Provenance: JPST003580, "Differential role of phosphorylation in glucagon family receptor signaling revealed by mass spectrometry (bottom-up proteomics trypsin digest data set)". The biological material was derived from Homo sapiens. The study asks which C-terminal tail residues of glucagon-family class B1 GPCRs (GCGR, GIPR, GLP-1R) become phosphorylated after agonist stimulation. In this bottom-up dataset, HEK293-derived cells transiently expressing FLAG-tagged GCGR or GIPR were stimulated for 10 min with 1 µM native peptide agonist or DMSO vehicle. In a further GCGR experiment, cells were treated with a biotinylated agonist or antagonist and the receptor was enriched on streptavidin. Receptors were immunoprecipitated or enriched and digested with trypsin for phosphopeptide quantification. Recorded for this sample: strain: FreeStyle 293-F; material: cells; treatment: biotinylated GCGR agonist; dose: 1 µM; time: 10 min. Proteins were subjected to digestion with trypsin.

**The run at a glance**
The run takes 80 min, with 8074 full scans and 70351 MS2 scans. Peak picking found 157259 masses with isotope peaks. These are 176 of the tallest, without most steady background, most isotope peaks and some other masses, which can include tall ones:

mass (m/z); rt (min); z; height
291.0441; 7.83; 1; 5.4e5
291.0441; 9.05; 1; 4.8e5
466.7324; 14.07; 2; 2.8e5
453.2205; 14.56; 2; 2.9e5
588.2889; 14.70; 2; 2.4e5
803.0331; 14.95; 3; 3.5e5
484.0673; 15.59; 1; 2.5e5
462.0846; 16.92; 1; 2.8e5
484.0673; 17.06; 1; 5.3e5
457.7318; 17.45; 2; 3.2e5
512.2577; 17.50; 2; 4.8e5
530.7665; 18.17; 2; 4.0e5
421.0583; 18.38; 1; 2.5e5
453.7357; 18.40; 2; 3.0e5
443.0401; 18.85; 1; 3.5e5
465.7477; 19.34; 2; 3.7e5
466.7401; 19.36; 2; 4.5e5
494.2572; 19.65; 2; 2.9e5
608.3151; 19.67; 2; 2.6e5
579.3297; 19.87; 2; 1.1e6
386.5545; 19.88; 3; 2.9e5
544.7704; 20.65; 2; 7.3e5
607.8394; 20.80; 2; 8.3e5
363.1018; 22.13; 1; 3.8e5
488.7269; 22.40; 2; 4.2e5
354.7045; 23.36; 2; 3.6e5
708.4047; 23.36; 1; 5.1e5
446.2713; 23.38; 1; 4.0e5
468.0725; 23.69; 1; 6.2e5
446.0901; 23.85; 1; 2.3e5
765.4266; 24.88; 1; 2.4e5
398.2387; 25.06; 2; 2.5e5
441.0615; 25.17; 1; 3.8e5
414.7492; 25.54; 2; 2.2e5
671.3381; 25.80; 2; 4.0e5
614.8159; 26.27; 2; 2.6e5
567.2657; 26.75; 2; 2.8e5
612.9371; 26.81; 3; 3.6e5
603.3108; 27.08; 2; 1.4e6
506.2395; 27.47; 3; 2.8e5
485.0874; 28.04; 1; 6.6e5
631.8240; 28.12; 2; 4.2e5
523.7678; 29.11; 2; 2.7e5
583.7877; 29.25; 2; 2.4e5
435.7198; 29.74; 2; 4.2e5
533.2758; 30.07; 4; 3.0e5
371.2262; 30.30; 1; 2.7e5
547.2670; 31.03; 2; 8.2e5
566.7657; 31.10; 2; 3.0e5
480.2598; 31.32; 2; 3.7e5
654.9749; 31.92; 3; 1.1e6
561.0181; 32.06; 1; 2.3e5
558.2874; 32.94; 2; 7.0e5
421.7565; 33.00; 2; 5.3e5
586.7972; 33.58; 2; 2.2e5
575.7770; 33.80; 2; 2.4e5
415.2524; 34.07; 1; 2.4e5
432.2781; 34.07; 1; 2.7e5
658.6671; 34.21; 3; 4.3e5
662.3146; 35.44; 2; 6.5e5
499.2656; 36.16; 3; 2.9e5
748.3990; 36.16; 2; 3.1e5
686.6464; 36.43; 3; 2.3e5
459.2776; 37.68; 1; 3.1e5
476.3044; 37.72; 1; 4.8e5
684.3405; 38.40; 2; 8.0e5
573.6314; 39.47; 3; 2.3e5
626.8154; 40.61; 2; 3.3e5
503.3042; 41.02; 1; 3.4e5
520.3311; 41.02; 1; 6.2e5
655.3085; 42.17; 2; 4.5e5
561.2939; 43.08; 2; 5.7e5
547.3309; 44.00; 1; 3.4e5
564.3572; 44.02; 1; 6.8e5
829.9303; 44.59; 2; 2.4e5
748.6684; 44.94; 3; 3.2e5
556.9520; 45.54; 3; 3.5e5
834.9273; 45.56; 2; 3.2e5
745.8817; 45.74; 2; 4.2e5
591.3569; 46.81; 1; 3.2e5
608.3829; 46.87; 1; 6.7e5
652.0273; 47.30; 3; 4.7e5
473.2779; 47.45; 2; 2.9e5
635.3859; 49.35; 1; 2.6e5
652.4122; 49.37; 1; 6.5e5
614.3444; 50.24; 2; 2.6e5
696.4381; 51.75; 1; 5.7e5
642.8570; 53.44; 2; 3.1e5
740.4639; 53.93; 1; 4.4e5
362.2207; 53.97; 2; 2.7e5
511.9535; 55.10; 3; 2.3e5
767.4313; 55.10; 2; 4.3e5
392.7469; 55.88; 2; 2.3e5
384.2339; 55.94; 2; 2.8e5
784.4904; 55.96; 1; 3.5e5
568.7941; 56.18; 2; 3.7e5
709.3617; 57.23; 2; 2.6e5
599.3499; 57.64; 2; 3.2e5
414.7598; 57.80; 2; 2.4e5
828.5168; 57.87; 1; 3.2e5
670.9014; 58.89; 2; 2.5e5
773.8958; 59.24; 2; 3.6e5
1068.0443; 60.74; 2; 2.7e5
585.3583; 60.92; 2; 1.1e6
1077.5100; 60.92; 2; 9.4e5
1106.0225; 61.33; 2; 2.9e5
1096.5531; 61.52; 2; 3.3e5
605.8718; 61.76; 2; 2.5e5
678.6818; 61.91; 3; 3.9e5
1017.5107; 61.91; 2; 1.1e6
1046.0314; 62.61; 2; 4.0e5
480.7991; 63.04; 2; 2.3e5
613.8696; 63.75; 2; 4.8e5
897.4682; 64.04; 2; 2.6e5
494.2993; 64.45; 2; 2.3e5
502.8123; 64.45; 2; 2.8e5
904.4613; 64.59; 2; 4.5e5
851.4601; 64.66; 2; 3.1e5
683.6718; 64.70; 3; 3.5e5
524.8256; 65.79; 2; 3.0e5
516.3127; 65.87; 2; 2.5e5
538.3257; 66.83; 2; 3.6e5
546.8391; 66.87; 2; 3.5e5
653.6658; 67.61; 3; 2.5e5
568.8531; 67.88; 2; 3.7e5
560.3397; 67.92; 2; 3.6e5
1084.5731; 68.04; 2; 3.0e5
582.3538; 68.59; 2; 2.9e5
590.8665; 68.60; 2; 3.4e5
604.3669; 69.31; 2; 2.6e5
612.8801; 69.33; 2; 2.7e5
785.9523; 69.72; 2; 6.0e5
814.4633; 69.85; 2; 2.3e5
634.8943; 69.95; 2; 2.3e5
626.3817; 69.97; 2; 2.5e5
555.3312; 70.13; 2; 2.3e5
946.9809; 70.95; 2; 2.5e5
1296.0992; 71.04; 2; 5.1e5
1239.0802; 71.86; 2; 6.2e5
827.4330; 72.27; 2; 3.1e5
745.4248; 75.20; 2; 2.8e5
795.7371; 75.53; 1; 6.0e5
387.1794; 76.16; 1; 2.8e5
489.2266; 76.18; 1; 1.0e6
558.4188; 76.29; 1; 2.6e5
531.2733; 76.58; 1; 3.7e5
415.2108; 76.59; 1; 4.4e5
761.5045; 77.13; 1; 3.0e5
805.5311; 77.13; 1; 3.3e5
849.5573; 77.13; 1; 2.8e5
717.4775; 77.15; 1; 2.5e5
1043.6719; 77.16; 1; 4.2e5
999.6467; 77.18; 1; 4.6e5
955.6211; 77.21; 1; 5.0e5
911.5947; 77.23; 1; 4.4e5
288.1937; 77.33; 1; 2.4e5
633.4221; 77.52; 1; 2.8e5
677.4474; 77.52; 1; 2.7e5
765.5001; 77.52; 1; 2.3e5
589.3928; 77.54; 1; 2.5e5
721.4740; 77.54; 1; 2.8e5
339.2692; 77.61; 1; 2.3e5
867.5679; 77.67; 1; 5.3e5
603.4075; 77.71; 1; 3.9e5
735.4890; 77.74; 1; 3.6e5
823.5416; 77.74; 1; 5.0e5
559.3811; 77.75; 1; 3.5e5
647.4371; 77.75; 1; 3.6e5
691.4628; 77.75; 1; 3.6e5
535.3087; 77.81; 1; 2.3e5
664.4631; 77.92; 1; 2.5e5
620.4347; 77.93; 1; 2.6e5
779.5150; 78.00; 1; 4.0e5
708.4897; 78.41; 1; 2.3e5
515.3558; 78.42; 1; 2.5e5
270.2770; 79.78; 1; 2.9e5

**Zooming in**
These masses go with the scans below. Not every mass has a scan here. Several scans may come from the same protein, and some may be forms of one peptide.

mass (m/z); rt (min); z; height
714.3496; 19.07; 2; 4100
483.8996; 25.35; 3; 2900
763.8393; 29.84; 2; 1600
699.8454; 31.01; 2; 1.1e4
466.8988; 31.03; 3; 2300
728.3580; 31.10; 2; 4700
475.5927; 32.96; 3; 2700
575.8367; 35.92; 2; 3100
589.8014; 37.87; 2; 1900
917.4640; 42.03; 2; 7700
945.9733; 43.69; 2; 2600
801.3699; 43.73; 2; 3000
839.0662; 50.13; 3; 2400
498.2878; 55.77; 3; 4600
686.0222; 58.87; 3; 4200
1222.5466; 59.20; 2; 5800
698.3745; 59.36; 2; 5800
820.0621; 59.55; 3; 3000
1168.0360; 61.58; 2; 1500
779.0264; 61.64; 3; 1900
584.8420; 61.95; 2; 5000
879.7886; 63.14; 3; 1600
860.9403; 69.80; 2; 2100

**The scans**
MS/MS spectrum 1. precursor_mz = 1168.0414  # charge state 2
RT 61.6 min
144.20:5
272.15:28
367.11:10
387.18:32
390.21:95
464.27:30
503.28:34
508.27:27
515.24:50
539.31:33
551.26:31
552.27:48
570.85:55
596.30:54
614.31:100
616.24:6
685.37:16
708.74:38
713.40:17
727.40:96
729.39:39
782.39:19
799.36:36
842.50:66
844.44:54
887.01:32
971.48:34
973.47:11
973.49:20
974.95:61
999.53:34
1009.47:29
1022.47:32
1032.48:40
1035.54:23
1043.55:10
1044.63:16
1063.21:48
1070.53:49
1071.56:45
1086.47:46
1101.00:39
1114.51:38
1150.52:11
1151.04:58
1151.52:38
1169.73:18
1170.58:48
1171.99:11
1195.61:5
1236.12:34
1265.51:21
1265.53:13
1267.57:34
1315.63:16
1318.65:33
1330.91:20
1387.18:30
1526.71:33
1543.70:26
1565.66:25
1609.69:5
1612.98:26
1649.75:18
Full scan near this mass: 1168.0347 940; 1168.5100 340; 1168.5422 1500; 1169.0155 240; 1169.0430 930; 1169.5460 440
Peak annotations:
mz,ion
390.21,y3
1150.52,y9
1265.53,y10
974.95,y16^2
387.18,b3
515.24,b4
614.31,b5
727.40,b6
971.48,b8
1070.53,b9
685.37,y6-NH3
596.30,b5-H2O
Peptide matches: {"[Carbamidomethyl]-TLDQVLEDVDQC[Carbamidomethyl]C[Carbamidomethyl]QALSQR": "40%", "anything else": "60%"}
Source protein: Metaxin-2 (MTX2, O75431), if the peptide is right

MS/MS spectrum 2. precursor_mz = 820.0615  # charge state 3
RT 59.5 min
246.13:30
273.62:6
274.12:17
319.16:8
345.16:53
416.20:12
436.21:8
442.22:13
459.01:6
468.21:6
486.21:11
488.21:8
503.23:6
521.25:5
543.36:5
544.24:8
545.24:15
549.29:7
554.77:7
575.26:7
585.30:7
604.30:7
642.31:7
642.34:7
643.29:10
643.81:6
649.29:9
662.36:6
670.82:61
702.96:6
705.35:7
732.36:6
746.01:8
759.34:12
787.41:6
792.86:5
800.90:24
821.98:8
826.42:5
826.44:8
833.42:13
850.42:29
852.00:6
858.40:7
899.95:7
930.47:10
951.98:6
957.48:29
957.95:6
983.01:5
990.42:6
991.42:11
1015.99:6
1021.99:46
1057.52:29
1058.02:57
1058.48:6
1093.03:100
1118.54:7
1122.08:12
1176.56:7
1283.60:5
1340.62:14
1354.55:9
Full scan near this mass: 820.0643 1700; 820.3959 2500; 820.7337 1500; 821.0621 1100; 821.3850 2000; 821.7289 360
Peak annotations:
mz,ion
319.16,y3
521.25,y5
649.29,y6
833.42,y8
1283.60,y12
642.31,y12^2
1340.62,y13
670.82,y13^2
800.90,y15^2
850.42,y16^2
899.95,y17^2
957.48,y18^2
1021.99,y19^2
1057.52,y20^2
705.35,y20^3
1093.03,y21^2
274.12,b2
345.16,b3
416.20,b4
545.24,b5
759.34,b7
858.40,b8
1118.54,b10
503.23,y5-H2O
246.13,a2
1058.02,y20^2+i
Peptide matches: {"C[Carbamidomethyl]LAAEDVVFIGPDTHAIQAMGDK": "99%"}
Source protein: Propionyl-CoA carboxylase alpha chain, mitochondrial (PCCA, P05165)

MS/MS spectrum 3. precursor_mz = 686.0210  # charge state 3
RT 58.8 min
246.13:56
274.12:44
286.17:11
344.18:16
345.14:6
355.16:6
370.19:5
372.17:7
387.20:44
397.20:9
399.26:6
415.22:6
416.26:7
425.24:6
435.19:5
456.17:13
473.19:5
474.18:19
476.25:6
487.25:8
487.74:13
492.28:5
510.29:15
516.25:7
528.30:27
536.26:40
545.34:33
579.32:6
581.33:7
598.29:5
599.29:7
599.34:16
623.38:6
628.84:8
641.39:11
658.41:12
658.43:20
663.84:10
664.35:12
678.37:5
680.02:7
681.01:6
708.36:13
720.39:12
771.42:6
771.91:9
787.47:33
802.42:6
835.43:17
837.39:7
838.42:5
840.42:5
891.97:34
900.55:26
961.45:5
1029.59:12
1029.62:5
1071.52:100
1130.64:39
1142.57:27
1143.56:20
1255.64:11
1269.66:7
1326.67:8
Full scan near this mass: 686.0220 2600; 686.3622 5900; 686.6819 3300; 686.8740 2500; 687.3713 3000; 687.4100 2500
Peak annotations:
mz,ion
416.26,y3
579.32,y4
708.36,y5
837.39,y6
487.74,y7^2
1071.52,y8
536.26,y8^2
1142.57,y9
1255.64,y10
1326.67,y11
663.84,y11^2
720.39,y12^2
835.43,y14^2
891.97,y15^2
274.12,b2
387.20,b3
516.25,b4
599.29,b5-H2O
246.13,a2
680.02,p-H2O^3
286.17,TLA internal
344.18,LET internal
399.26,TLAL internal
415.22,ETLA internal
Peptide matches: {"C[Carbamidomethyl]LLETLALAPHEEYIQR": "99%"}
Source protein: Protein O-mannosyl-transferase TMTC3 (TMTC3, Q6ZXV5)

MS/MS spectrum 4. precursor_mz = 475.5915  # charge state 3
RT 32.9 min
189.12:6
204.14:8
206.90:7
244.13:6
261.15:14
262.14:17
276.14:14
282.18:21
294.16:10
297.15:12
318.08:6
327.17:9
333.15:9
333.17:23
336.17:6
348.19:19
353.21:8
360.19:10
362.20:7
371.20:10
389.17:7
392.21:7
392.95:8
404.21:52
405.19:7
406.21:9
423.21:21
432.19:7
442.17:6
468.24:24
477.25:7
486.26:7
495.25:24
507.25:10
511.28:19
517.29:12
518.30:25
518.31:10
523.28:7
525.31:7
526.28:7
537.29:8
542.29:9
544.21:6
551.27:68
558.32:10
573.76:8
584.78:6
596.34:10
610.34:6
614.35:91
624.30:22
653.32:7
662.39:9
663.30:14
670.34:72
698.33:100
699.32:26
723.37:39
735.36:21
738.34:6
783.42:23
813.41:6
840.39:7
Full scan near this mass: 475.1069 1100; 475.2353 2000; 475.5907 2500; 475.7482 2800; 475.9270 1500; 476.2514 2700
Peak annotations:
mz,ion
262.14,y2
333.17,y3
404.21,y4
517.29,y5
614.35,y6
294.16,b2
423.21,b3
551.27,b4
276.14,b4^2
698.33,b5
406.21,b6^2
511.28,b8^2
244.13,y2-H2O
596.34,y6-H2O
405.19,b3-H2O
670.34,a5
282.18,PIA internal
353.21,PIAA internal
468.24,PIAAD internal
Peptide matches: {"RHEQFIPIAADK": "99%"}
Source protein: Protein PRRC2C (PRRC2C, Q9Y520)

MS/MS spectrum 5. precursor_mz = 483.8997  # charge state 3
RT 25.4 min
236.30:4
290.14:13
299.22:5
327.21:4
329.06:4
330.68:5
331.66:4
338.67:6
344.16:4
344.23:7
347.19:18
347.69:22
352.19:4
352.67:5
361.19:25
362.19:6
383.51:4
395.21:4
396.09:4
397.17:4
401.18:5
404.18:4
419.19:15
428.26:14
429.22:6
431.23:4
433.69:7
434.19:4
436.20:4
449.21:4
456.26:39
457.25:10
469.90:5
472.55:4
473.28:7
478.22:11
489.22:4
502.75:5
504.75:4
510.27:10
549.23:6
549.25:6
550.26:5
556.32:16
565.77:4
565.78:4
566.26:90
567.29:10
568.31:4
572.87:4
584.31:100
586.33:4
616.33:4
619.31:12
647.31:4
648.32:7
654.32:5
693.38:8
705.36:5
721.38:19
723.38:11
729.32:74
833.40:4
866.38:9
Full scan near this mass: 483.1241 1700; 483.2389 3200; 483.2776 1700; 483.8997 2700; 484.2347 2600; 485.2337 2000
Peak annotations:
mz,ion
290.14,y2
419.19,y3
566.26,y4
729.32,y5
866.38,y6
433.69,y6^2
327.21,b2
456.26,b3
584.31,b4
721.38,b5
361.19,b5^2
401.18,y3-H2O
549.23,y4-NH3
567.29,b4-NH3
352.19,b5-H2O^2
352.67,b5-NH3^2
299.22,a2
428.26,a3
556.32,a4
693.38,a5
478.22,p-NH3^3
Peptide matches: {"[Carbamidomethyl]-RIEQHYFEDR": "70%", "anything else": "30%"}
Source protein: Metaxin-2 (MTX2, O75431), if the peptide is right

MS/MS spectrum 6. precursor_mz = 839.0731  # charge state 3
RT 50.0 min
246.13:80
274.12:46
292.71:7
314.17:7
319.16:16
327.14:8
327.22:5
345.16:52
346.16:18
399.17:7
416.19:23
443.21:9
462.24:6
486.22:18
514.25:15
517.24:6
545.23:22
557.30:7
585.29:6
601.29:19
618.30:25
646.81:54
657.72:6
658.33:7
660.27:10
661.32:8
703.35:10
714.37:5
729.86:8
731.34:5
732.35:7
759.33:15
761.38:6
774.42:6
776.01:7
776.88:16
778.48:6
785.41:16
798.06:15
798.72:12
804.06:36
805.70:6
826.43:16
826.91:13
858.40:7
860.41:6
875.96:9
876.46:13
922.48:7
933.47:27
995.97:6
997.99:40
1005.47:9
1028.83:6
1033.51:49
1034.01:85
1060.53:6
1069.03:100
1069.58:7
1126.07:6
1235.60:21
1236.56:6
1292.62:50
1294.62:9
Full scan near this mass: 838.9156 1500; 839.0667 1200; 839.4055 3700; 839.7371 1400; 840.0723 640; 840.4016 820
Compared with scan 2, this peptide measures about 57.03 Da heavier. Shared peaks include that scan's b2, b3, b4, b5, b7, b8 and y3.
Peak annotations:
mz,ion
319.16,y3
514.25,y9^2
274.12,b2
345.16,b3
416.19,b4
545.23,b5
660.27,b6
759.33,b7
858.40,b8
1005.47,b9
997.99,b18^2
1033.51,b19^2
327.14,b3-H2O
246.13,a2
517.24,a5
314.17,DVV internal
443.21,EDVV internal
1034.01,b19^2+i
Peptide matches: {"C[Carbamidomethyl]LAAEDVVFIGPDTH[Carbamidomethyl]AIQAMGDK": "60%", "anything else": "40%"}
Source protein: Propionyl-CoA carboxylase alpha chain, mitochondrial (PCCA, P05165), if the peptide is right

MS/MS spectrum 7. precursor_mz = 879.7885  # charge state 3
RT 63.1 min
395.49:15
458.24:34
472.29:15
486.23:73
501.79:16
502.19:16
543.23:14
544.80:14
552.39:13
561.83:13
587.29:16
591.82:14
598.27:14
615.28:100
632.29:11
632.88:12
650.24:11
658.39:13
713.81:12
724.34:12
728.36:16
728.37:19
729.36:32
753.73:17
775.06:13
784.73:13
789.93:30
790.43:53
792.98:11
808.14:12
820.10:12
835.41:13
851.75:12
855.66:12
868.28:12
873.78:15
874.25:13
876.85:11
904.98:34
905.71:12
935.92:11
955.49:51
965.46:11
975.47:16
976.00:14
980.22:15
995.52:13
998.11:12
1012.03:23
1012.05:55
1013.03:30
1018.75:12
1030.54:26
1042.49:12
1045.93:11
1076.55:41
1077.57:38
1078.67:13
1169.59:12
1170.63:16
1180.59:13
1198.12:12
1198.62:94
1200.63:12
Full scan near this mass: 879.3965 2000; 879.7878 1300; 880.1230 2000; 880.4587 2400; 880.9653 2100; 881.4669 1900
Peak annotations:
mz,ion
472.29,y4
789.93,y15^2
904.98,y17^2
955.49,y18^2
1012.05,y19^2
1076.55,y20^2
1169.59,y21^2
1198.12,y22^2
486.23,b4
615.28,b5
728.36,b6
458.24,a4
873.78,p-H2O^3
502.19,EGWE internal
790.43,y15^2+i
Peptide matches: {"IEGWELTTEPSLTHNSSGLLSPLR": "90%"}
Source protein: E3 ubiquitin-protein ligase listerin (LTN1, O94822)

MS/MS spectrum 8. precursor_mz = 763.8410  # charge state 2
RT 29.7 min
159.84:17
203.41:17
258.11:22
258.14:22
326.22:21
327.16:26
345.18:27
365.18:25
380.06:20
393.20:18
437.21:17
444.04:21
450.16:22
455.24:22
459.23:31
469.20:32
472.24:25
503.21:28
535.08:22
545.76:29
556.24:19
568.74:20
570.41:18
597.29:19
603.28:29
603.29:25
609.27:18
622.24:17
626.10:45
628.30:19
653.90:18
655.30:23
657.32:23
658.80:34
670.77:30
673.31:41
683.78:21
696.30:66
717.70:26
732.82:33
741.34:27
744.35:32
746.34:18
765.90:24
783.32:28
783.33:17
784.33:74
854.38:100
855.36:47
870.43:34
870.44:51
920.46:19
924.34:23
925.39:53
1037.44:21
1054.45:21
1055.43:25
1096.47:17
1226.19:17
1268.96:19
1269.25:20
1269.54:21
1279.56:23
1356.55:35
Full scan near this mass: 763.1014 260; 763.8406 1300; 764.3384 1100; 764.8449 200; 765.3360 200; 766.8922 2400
Peak annotations:
mz,ion
609.27,y5
696.30,y6
783.32,y7
854.38,y8
925.39,y9
1054.45,y10
1269.54,y12
1356.55,y13
258.14,b2
345.18,b3
673.31,b6
744.35,b7
327.16,b3-H2O
655.30,b6-H2O
Peptide matches: {"[Carbamidomethyl]-LSSQEAASSFGDDR": "85%", "anything else": "15%"}
Source protein: Propionyl-CoA carboxylase alpha chain, mitochondrial (PCCA, P05165)

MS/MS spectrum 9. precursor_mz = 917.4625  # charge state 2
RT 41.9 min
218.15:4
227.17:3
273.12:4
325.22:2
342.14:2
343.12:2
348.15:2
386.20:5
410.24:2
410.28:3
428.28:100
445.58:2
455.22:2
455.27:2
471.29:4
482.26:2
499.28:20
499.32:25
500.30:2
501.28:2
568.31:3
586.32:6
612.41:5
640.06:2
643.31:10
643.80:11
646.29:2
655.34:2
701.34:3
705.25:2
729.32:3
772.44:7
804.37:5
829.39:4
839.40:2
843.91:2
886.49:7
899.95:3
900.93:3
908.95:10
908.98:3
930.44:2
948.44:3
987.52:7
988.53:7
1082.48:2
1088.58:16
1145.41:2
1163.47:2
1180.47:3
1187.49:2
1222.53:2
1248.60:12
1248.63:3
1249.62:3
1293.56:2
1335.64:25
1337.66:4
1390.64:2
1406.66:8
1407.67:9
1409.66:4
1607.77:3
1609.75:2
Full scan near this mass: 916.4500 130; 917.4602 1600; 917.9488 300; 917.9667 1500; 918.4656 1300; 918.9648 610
Peak annotations:
mz,ion
218.15,y2
428.28,y4
499.32,y5
612.41,y6
772.44,y7
886.49,y8
987.52,y9
1088.58,y10
1248.60,y11
1335.64,y12
1607.77,y15
804.37,y15^2
227.17,b2
499.28,b5
586.32,b6
948.44,b9
1222.53,b11
1406.66,b13
410.28,y4-H2O
410.24,b4-H2O
482.26,b5-NH3
568.31,b6-H2O
729.32,b7-NH3
829.39,b8-H2O
930.44,b9-H2O
908.95,p-NH3^2
273.12,SNA internal
386.20,ISNA internal
988.53,y9+i
1407.67,b13+i
Peptide matches: {"IISNASC[Carbamidomethyl]TTNC[Carbamidomethyl]LAPLAK": "99%"}
Source protein: Glyceraldehyde-3-phosphate dehydrogenase (GAPDH, P04406)

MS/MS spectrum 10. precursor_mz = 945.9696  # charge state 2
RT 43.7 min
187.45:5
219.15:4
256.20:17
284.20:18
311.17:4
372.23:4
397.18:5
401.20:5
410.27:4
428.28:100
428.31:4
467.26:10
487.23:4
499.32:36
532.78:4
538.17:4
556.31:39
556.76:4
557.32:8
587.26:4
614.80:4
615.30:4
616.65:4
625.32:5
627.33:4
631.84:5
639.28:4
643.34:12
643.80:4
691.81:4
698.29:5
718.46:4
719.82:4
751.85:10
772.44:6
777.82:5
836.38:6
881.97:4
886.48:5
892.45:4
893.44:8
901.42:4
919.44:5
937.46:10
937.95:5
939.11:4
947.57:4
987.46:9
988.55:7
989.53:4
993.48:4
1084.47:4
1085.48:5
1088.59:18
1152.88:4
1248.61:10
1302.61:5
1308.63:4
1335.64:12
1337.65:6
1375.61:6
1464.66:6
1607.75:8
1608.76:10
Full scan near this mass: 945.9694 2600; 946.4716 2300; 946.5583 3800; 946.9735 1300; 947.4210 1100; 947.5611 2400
Compared with scan 9, this peptide measures about 57.01 Da heavier. Recurring here: scan 9's y4, y5, y7, y8, y10, y11, y12 and y15. Shifted by that mass: that scan's b5 to 556.31, b6 to 643.34.
Peak annotations:
mz,ion
428.28,y4
499.32,y5
772.44,y7
886.48,y8
1088.59,y10
1248.61,y11
1335.64,y12
1607.75,y15
284.20,b2
556.31,b5
643.34,b6
751.85,y14-H2O^2
467.26,b4-H2O
625.32,b6-H2O
987.46,b9-H2O
1375.61,b12-NH3
256.20,a2
937.46,p-NH3^2
1608.76,y15+i
Peptide matches: {"[Carbamidomethyl]-IISNASC[Carbamidomethyl]TTNC[Carbamidomethyl]LAPLAK": "75%", "anything else": "25%"}
Source protein: Glyceraldehyde-3-phosphate dehydrogenase (GAPDH, P04406), if the peptide is right

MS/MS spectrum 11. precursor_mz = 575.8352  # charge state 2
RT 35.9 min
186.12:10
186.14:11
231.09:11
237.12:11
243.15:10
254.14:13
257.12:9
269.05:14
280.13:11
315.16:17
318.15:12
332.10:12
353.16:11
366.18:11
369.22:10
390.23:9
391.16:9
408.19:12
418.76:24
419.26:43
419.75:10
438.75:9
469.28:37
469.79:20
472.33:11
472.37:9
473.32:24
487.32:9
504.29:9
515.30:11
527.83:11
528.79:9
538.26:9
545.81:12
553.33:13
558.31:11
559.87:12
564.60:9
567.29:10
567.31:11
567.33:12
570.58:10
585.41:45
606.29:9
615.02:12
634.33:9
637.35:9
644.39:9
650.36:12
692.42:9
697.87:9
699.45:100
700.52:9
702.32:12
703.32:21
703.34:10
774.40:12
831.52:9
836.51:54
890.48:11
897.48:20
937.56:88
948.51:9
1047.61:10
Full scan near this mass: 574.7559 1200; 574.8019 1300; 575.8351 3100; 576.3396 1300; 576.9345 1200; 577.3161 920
Peak annotations:
mz,ion
472.33,y4
585.41,y5
699.45,y6
836.51,y7
418.76,y7^2
937.56,y8
469.28,y8^2
315.16,b3
186.12,a2
567.33,p-NH3^2
353.16,THN internal
Peptide matches: {"[Carbamidomethyl]-GVTHNIALLR": "60%", "anything else": "40%"}
Source protein: Propionyl-CoA carboxylase alpha chain, mitochondrial (PCCA, P05165), if the peptide is right

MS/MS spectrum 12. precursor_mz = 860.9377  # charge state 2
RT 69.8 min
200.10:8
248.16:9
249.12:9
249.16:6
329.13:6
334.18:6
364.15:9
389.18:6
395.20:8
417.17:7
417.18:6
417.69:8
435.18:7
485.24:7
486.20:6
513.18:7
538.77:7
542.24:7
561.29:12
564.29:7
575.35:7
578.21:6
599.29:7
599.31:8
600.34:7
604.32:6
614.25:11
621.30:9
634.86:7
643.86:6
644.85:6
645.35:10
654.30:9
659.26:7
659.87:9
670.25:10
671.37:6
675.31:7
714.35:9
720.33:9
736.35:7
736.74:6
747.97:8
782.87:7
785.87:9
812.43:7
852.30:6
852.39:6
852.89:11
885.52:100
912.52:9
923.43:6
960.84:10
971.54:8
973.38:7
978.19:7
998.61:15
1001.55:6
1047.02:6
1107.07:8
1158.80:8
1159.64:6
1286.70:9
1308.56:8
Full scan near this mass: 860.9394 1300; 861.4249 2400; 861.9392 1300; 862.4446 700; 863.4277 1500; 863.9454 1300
Peak annotations:
mz,ion
248.16,y2
885.52,y8
998.61,y9
1286.70,y11
643.86,y11^2
364.15,b3
435.18,b4
634.86,y11-H2O^2
417.18,b4-H2O
249.12,a2
Peptide matches: {"EFSAQC[Carbamidomethyl]IPALLGWTK": "90%"}
Source protein: E3 ubiquitin-protein ligase listerin (LTN1, O94822)

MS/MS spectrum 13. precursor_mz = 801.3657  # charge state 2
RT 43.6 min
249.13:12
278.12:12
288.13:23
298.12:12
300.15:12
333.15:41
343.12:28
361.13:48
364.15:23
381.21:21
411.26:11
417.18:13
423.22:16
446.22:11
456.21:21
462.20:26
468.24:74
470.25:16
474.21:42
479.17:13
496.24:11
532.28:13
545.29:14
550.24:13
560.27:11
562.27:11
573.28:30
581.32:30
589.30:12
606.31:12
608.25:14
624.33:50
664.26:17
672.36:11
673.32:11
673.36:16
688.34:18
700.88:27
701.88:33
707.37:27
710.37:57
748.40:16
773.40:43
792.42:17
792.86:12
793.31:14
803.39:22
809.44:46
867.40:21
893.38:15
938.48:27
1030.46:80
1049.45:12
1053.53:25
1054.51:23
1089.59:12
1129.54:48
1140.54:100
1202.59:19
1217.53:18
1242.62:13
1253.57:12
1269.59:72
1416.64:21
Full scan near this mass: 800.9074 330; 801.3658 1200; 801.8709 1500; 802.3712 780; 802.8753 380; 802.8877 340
Peak annotations:
mz,ion
496.24,y4
1217.53,y11
532.28,b5
1049.45,b10
792.86,p-NH3^2
Peptide matches: {"IDGVFAAC[Carbamidomethyl]QSGSFDK": "90%"}
Source protein: Replication factor C subunit 4 (RFC4, P35249)
Looks chimeric with: SSGEIVYC[Carbamidomethyl]GQVFEK/2 at m/z 801.88, with b4 361.13, y3 423.22, b6 573.28, y6 707.37, y7 867.40, y8 1030.46, y9 1129.54, y10 1242.62

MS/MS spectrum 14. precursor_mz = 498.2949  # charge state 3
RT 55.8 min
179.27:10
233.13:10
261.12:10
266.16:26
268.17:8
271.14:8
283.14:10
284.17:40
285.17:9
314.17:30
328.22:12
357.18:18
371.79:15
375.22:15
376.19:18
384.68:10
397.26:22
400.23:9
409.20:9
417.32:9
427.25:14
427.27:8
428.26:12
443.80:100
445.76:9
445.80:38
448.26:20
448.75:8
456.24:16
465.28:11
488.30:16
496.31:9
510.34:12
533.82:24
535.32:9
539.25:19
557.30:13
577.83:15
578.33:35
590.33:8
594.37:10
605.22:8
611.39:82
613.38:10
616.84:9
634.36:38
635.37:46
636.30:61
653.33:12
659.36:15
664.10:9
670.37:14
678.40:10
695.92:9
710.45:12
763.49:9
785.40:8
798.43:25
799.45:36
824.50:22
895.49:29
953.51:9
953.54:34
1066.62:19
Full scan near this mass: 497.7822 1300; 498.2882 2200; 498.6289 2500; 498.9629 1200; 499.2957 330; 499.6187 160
Peak annotations:
mz,ion
284.17,y2
397.26,y3
510.34,y4
611.39,y5
710.45,y6
824.50,y7
953.54,y8
1066.62,y9
533.82,y9^2
314.17,b3
427.25,b4
266.16,y2-H2O
328.22,TLI internal
357.18,LEN internal
456.24,LENV internal
465.28,TLIH internal
Peptide matches: {"IAELLENVTLIHK": "99%"}
Source protein: Ubiquitin carboxyl-terminal hydrolase 10 (USP10, Q14694)

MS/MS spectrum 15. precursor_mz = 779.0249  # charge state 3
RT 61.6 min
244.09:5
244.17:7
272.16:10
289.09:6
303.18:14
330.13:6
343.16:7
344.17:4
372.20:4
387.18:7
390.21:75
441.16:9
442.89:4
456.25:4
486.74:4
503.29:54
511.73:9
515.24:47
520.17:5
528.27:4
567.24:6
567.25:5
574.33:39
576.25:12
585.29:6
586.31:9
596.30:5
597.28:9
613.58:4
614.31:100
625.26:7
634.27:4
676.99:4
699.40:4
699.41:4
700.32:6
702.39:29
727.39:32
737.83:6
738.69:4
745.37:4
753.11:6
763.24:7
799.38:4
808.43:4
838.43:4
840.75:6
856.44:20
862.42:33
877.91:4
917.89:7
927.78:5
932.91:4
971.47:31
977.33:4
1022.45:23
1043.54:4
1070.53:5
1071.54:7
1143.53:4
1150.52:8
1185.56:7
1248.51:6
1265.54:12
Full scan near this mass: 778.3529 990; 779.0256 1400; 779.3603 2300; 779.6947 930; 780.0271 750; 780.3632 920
Peak annotations:
mz,ion
303.18,y2
390.21,y3
503.29,y4
574.33,y5
702.39,y6
862.42,y7
1022.45,y8
511.73,y8^2
1150.52,y9
1265.54,y10
272.16,b2
387.18,b3
515.24,b4
614.31,b5
727.39,b6
856.44,b7
971.47,b8
1070.53,b9
1185.56,b10
372.20,y3-H2O
567.24,y9-NH3^2
1248.51,y10-NH3
596.30,b5-H2O
597.28,b5-NH3
838.43,b7-H2O
244.17,a2
586.31,a5
244.09,DQ internal
289.09,QC[Carbamidomethyl] internal
330.13,DVD internal
343.16,DQV internal
456.25,LDQV internal
520.17,C[Carbamidomethyl]C[Carbamidomethyl]QA internal
Peptide matches: {"[Carbamidomethyl]-TLDQVLEDVDQC[Carbamidomethyl]C[Carbamidomethyl]QALSQR": "70%", "anything else": "30%"}
Source protein: Metaxin-2 (MTX2, O75431), if the peptide is right

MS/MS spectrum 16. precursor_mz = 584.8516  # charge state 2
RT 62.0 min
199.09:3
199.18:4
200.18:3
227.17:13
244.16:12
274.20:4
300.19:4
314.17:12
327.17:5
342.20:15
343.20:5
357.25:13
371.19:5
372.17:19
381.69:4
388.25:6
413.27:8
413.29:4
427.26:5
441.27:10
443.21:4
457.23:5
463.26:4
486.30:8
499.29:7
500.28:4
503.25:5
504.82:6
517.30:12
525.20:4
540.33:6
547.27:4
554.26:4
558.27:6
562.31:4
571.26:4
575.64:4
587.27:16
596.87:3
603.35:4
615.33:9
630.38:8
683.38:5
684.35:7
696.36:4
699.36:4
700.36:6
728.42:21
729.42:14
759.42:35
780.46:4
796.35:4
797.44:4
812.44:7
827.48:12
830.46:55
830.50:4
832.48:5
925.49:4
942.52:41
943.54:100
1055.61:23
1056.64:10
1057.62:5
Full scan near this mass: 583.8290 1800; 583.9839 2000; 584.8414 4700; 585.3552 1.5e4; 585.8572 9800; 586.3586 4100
Peak annotations:
mz,ion
244.16,y2
357.25,y3
486.30,y4
615.33,y5
728.42,y6
827.48,y7
942.52,y8
1055.61,y9
227.17,b2
342.20,b3
441.27,b4
812.44,b7
925.49,y8-NH3
372.17,LEE internal
457.23,DVLE internal
Peptide matches: {"ILDVLEEIPK": "90%"}
Source protein: NADH dehydrogenase [ubiquinone] 1 alpha subcomplex subunit 5 (NDUFA5, Q16718)
Looks chimeric with: ILLAELEQLK/2 at m/z 585.36, with y3 388.25, y4 517.30, y5 630.38, y6 759.42, y7 830.46

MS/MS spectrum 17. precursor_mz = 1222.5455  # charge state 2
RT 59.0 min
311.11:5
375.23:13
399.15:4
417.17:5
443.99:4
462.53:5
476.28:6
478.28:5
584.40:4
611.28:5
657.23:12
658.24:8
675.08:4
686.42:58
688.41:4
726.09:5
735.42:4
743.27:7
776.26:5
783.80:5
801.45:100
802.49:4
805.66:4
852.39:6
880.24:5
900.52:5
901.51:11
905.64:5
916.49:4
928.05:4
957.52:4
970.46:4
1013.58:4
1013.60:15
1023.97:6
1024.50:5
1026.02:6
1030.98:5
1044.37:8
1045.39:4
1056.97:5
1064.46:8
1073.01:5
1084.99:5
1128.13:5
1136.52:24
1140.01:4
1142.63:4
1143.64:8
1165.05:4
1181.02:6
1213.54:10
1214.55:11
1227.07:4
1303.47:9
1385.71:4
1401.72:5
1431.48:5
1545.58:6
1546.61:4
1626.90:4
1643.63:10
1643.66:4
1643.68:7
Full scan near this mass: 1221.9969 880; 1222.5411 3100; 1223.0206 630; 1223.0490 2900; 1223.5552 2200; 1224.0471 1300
Peak annotations:
mz,ion
375.23,y3
476.28,y4
686.42,y6
801.45,y7
900.52,y8
1013.60,y9
1142.63,y10
1136.52,y19^2
399.15,b4
657.23,b6
1044.37,b9
1431.48,b12
1643.66,b14
1213.54,p-H2O^2
743.27,PEEEEE internal
Peptide matches: {"GDPEEEEEEEEELVDPLTTVR": "99%"}
Source protein: Cytochrome b-c1 complex subunit 6, mitochondrial (UQCRH, P07919) (or a close relative)

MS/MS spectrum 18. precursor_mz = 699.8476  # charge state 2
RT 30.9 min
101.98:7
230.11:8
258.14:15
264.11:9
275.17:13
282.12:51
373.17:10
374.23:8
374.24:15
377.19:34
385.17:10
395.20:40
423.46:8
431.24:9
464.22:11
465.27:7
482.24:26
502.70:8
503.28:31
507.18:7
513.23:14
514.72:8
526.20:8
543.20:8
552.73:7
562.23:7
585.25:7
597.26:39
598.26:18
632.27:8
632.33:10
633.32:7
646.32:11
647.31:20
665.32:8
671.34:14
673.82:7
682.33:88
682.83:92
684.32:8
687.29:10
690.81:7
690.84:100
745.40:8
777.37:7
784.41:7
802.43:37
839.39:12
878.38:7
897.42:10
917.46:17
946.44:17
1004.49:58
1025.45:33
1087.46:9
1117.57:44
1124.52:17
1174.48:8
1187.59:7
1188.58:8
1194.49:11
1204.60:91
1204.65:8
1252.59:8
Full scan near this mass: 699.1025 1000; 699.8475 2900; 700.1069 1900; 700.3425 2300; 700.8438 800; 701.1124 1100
Peak annotations:
mz,ion
275.17,y2
374.24,y3
503.28,y4
632.33,y5
745.40,y6
802.43,y7
917.46,y8
1004.49,y9
1117.57,y10
1204.60,y11
671.34,y12^2
282.12,b3
395.20,b4
482.24,b5
597.26,b6
1025.45,b10
513.23,b10^2
1124.52,b11
1252.59,b12
258.14,y2-NH3
784.41,y7-H2O
1187.59,y11-NH3
264.11,b3-H2O
377.19,b4-H2O
464.22,b5-H2O
690.84,p-H2O^2
373.17,LSDG internal
1188.58,y11-NH3+i
Peptide matches: {"GHSLSDGLEEVQK": "99%"}
Source protein: Metaxin-2 (MTX2, O75431)

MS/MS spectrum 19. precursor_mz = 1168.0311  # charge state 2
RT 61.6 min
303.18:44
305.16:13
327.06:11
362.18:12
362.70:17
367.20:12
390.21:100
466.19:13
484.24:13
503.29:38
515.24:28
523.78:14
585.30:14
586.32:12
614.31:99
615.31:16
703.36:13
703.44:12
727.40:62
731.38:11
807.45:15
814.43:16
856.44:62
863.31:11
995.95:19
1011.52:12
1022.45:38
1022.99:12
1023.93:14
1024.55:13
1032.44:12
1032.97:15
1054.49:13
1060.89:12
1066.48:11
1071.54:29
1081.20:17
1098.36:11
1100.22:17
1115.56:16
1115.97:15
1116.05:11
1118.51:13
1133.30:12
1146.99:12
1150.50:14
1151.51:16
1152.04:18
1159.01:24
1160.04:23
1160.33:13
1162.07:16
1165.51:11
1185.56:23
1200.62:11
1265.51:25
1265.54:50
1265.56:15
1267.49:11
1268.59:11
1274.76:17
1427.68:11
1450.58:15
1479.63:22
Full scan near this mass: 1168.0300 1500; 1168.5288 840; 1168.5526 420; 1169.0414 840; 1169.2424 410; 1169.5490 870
Peak annotations:
mz,ion
303.18,y2
390.21,y3
503.29,y4
1022.45,y8
1150.50,y9
1265.54,y10
1479.63,y12
1032.44,y17^2
515.24,b4
614.31,b5
727.40,b6
856.44,b7
1185.56,b10
1023.93,y17-NH3^2
586.32,a5
1151.51,y9+i
Peptide matches: {"[Carbamidomethyl]-TLDQVLEDVDQC[Carbamidomethyl]C[Carbamidomethyl]QALSQR": "75%", "anything else": "25%"}
Source protein: Metaxin-2 (MTX2, O75431), if the peptide is right

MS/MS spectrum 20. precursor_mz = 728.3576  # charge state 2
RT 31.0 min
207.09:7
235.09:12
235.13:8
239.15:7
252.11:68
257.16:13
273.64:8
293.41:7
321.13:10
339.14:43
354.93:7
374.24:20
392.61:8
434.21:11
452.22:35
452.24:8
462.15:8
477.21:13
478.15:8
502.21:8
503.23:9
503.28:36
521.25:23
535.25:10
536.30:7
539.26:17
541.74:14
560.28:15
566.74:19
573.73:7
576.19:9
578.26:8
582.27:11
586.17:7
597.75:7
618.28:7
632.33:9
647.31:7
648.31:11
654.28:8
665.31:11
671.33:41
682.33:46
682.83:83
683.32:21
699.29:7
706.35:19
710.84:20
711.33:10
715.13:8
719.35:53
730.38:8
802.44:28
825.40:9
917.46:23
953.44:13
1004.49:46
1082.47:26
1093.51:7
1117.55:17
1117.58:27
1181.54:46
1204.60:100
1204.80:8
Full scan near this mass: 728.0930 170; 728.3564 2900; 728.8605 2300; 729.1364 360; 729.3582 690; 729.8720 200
Against scan 18, the neutral mass is about 57.02 Da heavier. Shared peaks include that scan's y4, y5, y7, y8, y9, y10, y11 and y12^2. Shifted by that mass: that scan's b3 to 339.14, b4 to 452.22, b5 to 539.26, b6 to 654.28, b10 to 1082.47.
Peak annotations:
mz,ion
374.24,y3
503.28,y4
632.33,y5
802.44,y7
917.46,y8
1004.49,y9
1117.58,y10
1204.60,y11
671.33,y12^2
252.11,b2
339.14,b3
452.22,b4
539.26,b5
654.28,b6
953.44,b9
477.21,b9^2
1082.47,b10
541.74,b10^2
1181.54,b11
257.16,y2-H2O
321.13,b3-H2O
434.21,b4-H2O
521.25,b5-H2O
582.27,b11-H2O^2
719.35,p-H2O^2
Peptide matches: {"[Carbamidomethyl]-GHSLSDGLEEVQK": "70%", "GH[Carbamidomethyl]SLSDGLEEVQK": "15%", "anything else": "15%"}
The doubt is over which residue is modified.
Source protein: Metaxin-2 (MTX2, O75431)

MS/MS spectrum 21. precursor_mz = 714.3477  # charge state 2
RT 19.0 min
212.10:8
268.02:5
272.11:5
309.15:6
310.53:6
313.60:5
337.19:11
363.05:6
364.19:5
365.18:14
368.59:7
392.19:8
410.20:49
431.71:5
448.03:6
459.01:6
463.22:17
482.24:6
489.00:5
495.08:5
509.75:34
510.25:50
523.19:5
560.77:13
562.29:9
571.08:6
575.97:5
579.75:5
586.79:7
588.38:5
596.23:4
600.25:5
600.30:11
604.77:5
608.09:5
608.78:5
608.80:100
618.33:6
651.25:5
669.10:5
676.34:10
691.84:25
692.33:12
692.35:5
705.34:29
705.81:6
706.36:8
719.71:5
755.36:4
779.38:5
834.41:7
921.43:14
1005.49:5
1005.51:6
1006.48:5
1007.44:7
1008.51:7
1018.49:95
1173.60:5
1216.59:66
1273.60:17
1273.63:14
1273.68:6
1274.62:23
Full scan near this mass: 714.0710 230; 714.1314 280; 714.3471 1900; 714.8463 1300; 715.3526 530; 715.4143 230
Peak annotations:
mz,ion
463.22,y5
562.29,y6
676.34,y7
834.41,y9
921.43,y10
1018.49,y11
509.75,y11^2
1216.59,y13
608.80,y13^2
1273.60,y14
212.10,b2
309.15,b3
410.20,b4
600.30,y13-NH3^2
392.19,b4-H2O
705.34,p-H2O^2
Peptide matches: {"[Carbamidomethyl]-PGPTPSGTNVGSSGR": "90%"}
Source protein: Protein transport protein Sec61 subunit beta (SEC61B, P60468)

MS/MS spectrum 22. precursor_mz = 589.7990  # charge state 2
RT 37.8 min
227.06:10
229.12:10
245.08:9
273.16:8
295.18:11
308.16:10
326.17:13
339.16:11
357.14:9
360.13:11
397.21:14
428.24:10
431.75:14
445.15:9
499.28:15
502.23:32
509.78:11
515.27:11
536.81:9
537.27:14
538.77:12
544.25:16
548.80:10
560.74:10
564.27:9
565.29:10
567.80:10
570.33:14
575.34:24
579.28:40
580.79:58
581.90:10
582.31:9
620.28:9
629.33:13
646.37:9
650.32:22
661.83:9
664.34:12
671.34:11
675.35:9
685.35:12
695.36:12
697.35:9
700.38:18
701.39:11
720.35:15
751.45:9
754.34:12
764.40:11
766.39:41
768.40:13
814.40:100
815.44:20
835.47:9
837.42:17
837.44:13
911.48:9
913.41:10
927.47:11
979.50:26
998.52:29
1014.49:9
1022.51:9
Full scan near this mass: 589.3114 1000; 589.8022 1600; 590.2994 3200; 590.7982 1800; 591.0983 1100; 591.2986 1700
Peak annotations:
mz,ion
695.36,y5
766.39,y6
837.42,y7
979.50,y9
754.34,b8-H2O
1014.49,b10-H2O
580.79,p-H2O^2
Peptide matches: {"QAAAAAC[Carbamidomethyl]QLFK": "70%", "anything else": "30%"}
Source protein: ATP-dependent RNA helicase DHX30 (DHX30, Q7L2E3), if the peptide is right

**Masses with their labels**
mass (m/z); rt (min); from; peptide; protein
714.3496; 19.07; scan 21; [Carbamidomethyl]-PGPTPSGTNVGSSGR; SEC61B
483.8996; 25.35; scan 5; [Carbamidomethyl]-RIEQHYFEDR (uncertain); MTX2, if the peptide is right
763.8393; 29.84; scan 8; [Carbamidomethyl]-LSSQEAASSFGDDR; PCCA
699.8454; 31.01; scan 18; GHSLSDGLEEVQK; MTX2
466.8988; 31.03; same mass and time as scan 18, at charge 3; GHSLSDGLEEVQK; MTX2
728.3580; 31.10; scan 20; [Carbamidomethyl]-GHSLSDGLEEVQK (site uncertain); MTX2
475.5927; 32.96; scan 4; RHEQFIPIAADK; PRRC2C
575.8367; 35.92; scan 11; [Carbamidomethyl]-GVTHNIALLR (uncertain); PCCA, if the peptide is right
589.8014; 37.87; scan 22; QAAAAAC[Carbamidomethyl]QLFK (uncertain); DHX30, if the peptide is right
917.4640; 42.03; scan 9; IISNASC[Carbamidomethyl]TTNC[Carbamidomethyl]LAPLAK; GAPDH
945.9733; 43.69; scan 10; [Carbamidomethyl]-IISNASC[Carbamidomethyl]TTNC[Carbamidomethyl]LAPLAK (uncertain); GAPDH, if the peptide is right
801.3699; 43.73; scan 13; IDGVFAAC[Carbamidomethyl]QSGSFDK; RFC4
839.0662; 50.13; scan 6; C[Carbamidomethyl]LAAEDVVFIGPDTH[Carbamidomethyl]AIQAMGDK (uncertain); PCCA, if the peptide is right
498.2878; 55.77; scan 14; IAELLENVTLIHK; USP10
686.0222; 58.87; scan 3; C[Carbamidomethyl]LLETLALAPHEEYIQR; TMTC3
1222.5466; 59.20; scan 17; GDPEEEEEEEEELVDPLTTVR; UQCRH (or a close relative)
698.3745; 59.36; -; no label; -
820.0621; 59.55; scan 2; C[Carbamidomethyl]LAAEDVVFIGPDTHAIQAMGDK; PCCA
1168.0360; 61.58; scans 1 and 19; [Carbamidomethyl]-TLDQVLEDVDQC[Carbamidomethyl]C[Carbamidomethyl]QALSQR (uncertain); MTX2, if the peptide is right
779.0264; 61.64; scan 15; [Carbamidomethyl]-TLDQVLEDVDQC[Carbamidomethyl]C[Carbamidomethyl]QALSQR (uncertain); MTX2, if the peptide is right
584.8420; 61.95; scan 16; ILDVLEEIPK; NDUFA5
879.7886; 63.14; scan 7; IEGWELTTEPSLTHNSSGLLSPLR; LTN1
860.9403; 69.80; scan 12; EFSAQC[Carbamidomethyl]IPALLGWTK; LTN1

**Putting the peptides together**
- Scans 2 and 8: 2 peptides of Propionyl-CoA carboxylase alpha chain, mitochondrial (PCCA, P05165). These scans cover residues 155-177 and 244-257 of its 728 residues. Scans 6 and 11 may belong here too.
- Scans 7 and 12: 2 peptides of E3 ubiquitin-protein ligase listerin (LTN1, O94822). These scans cover residues 563-586 and 1141-1155 of its 1766 residues.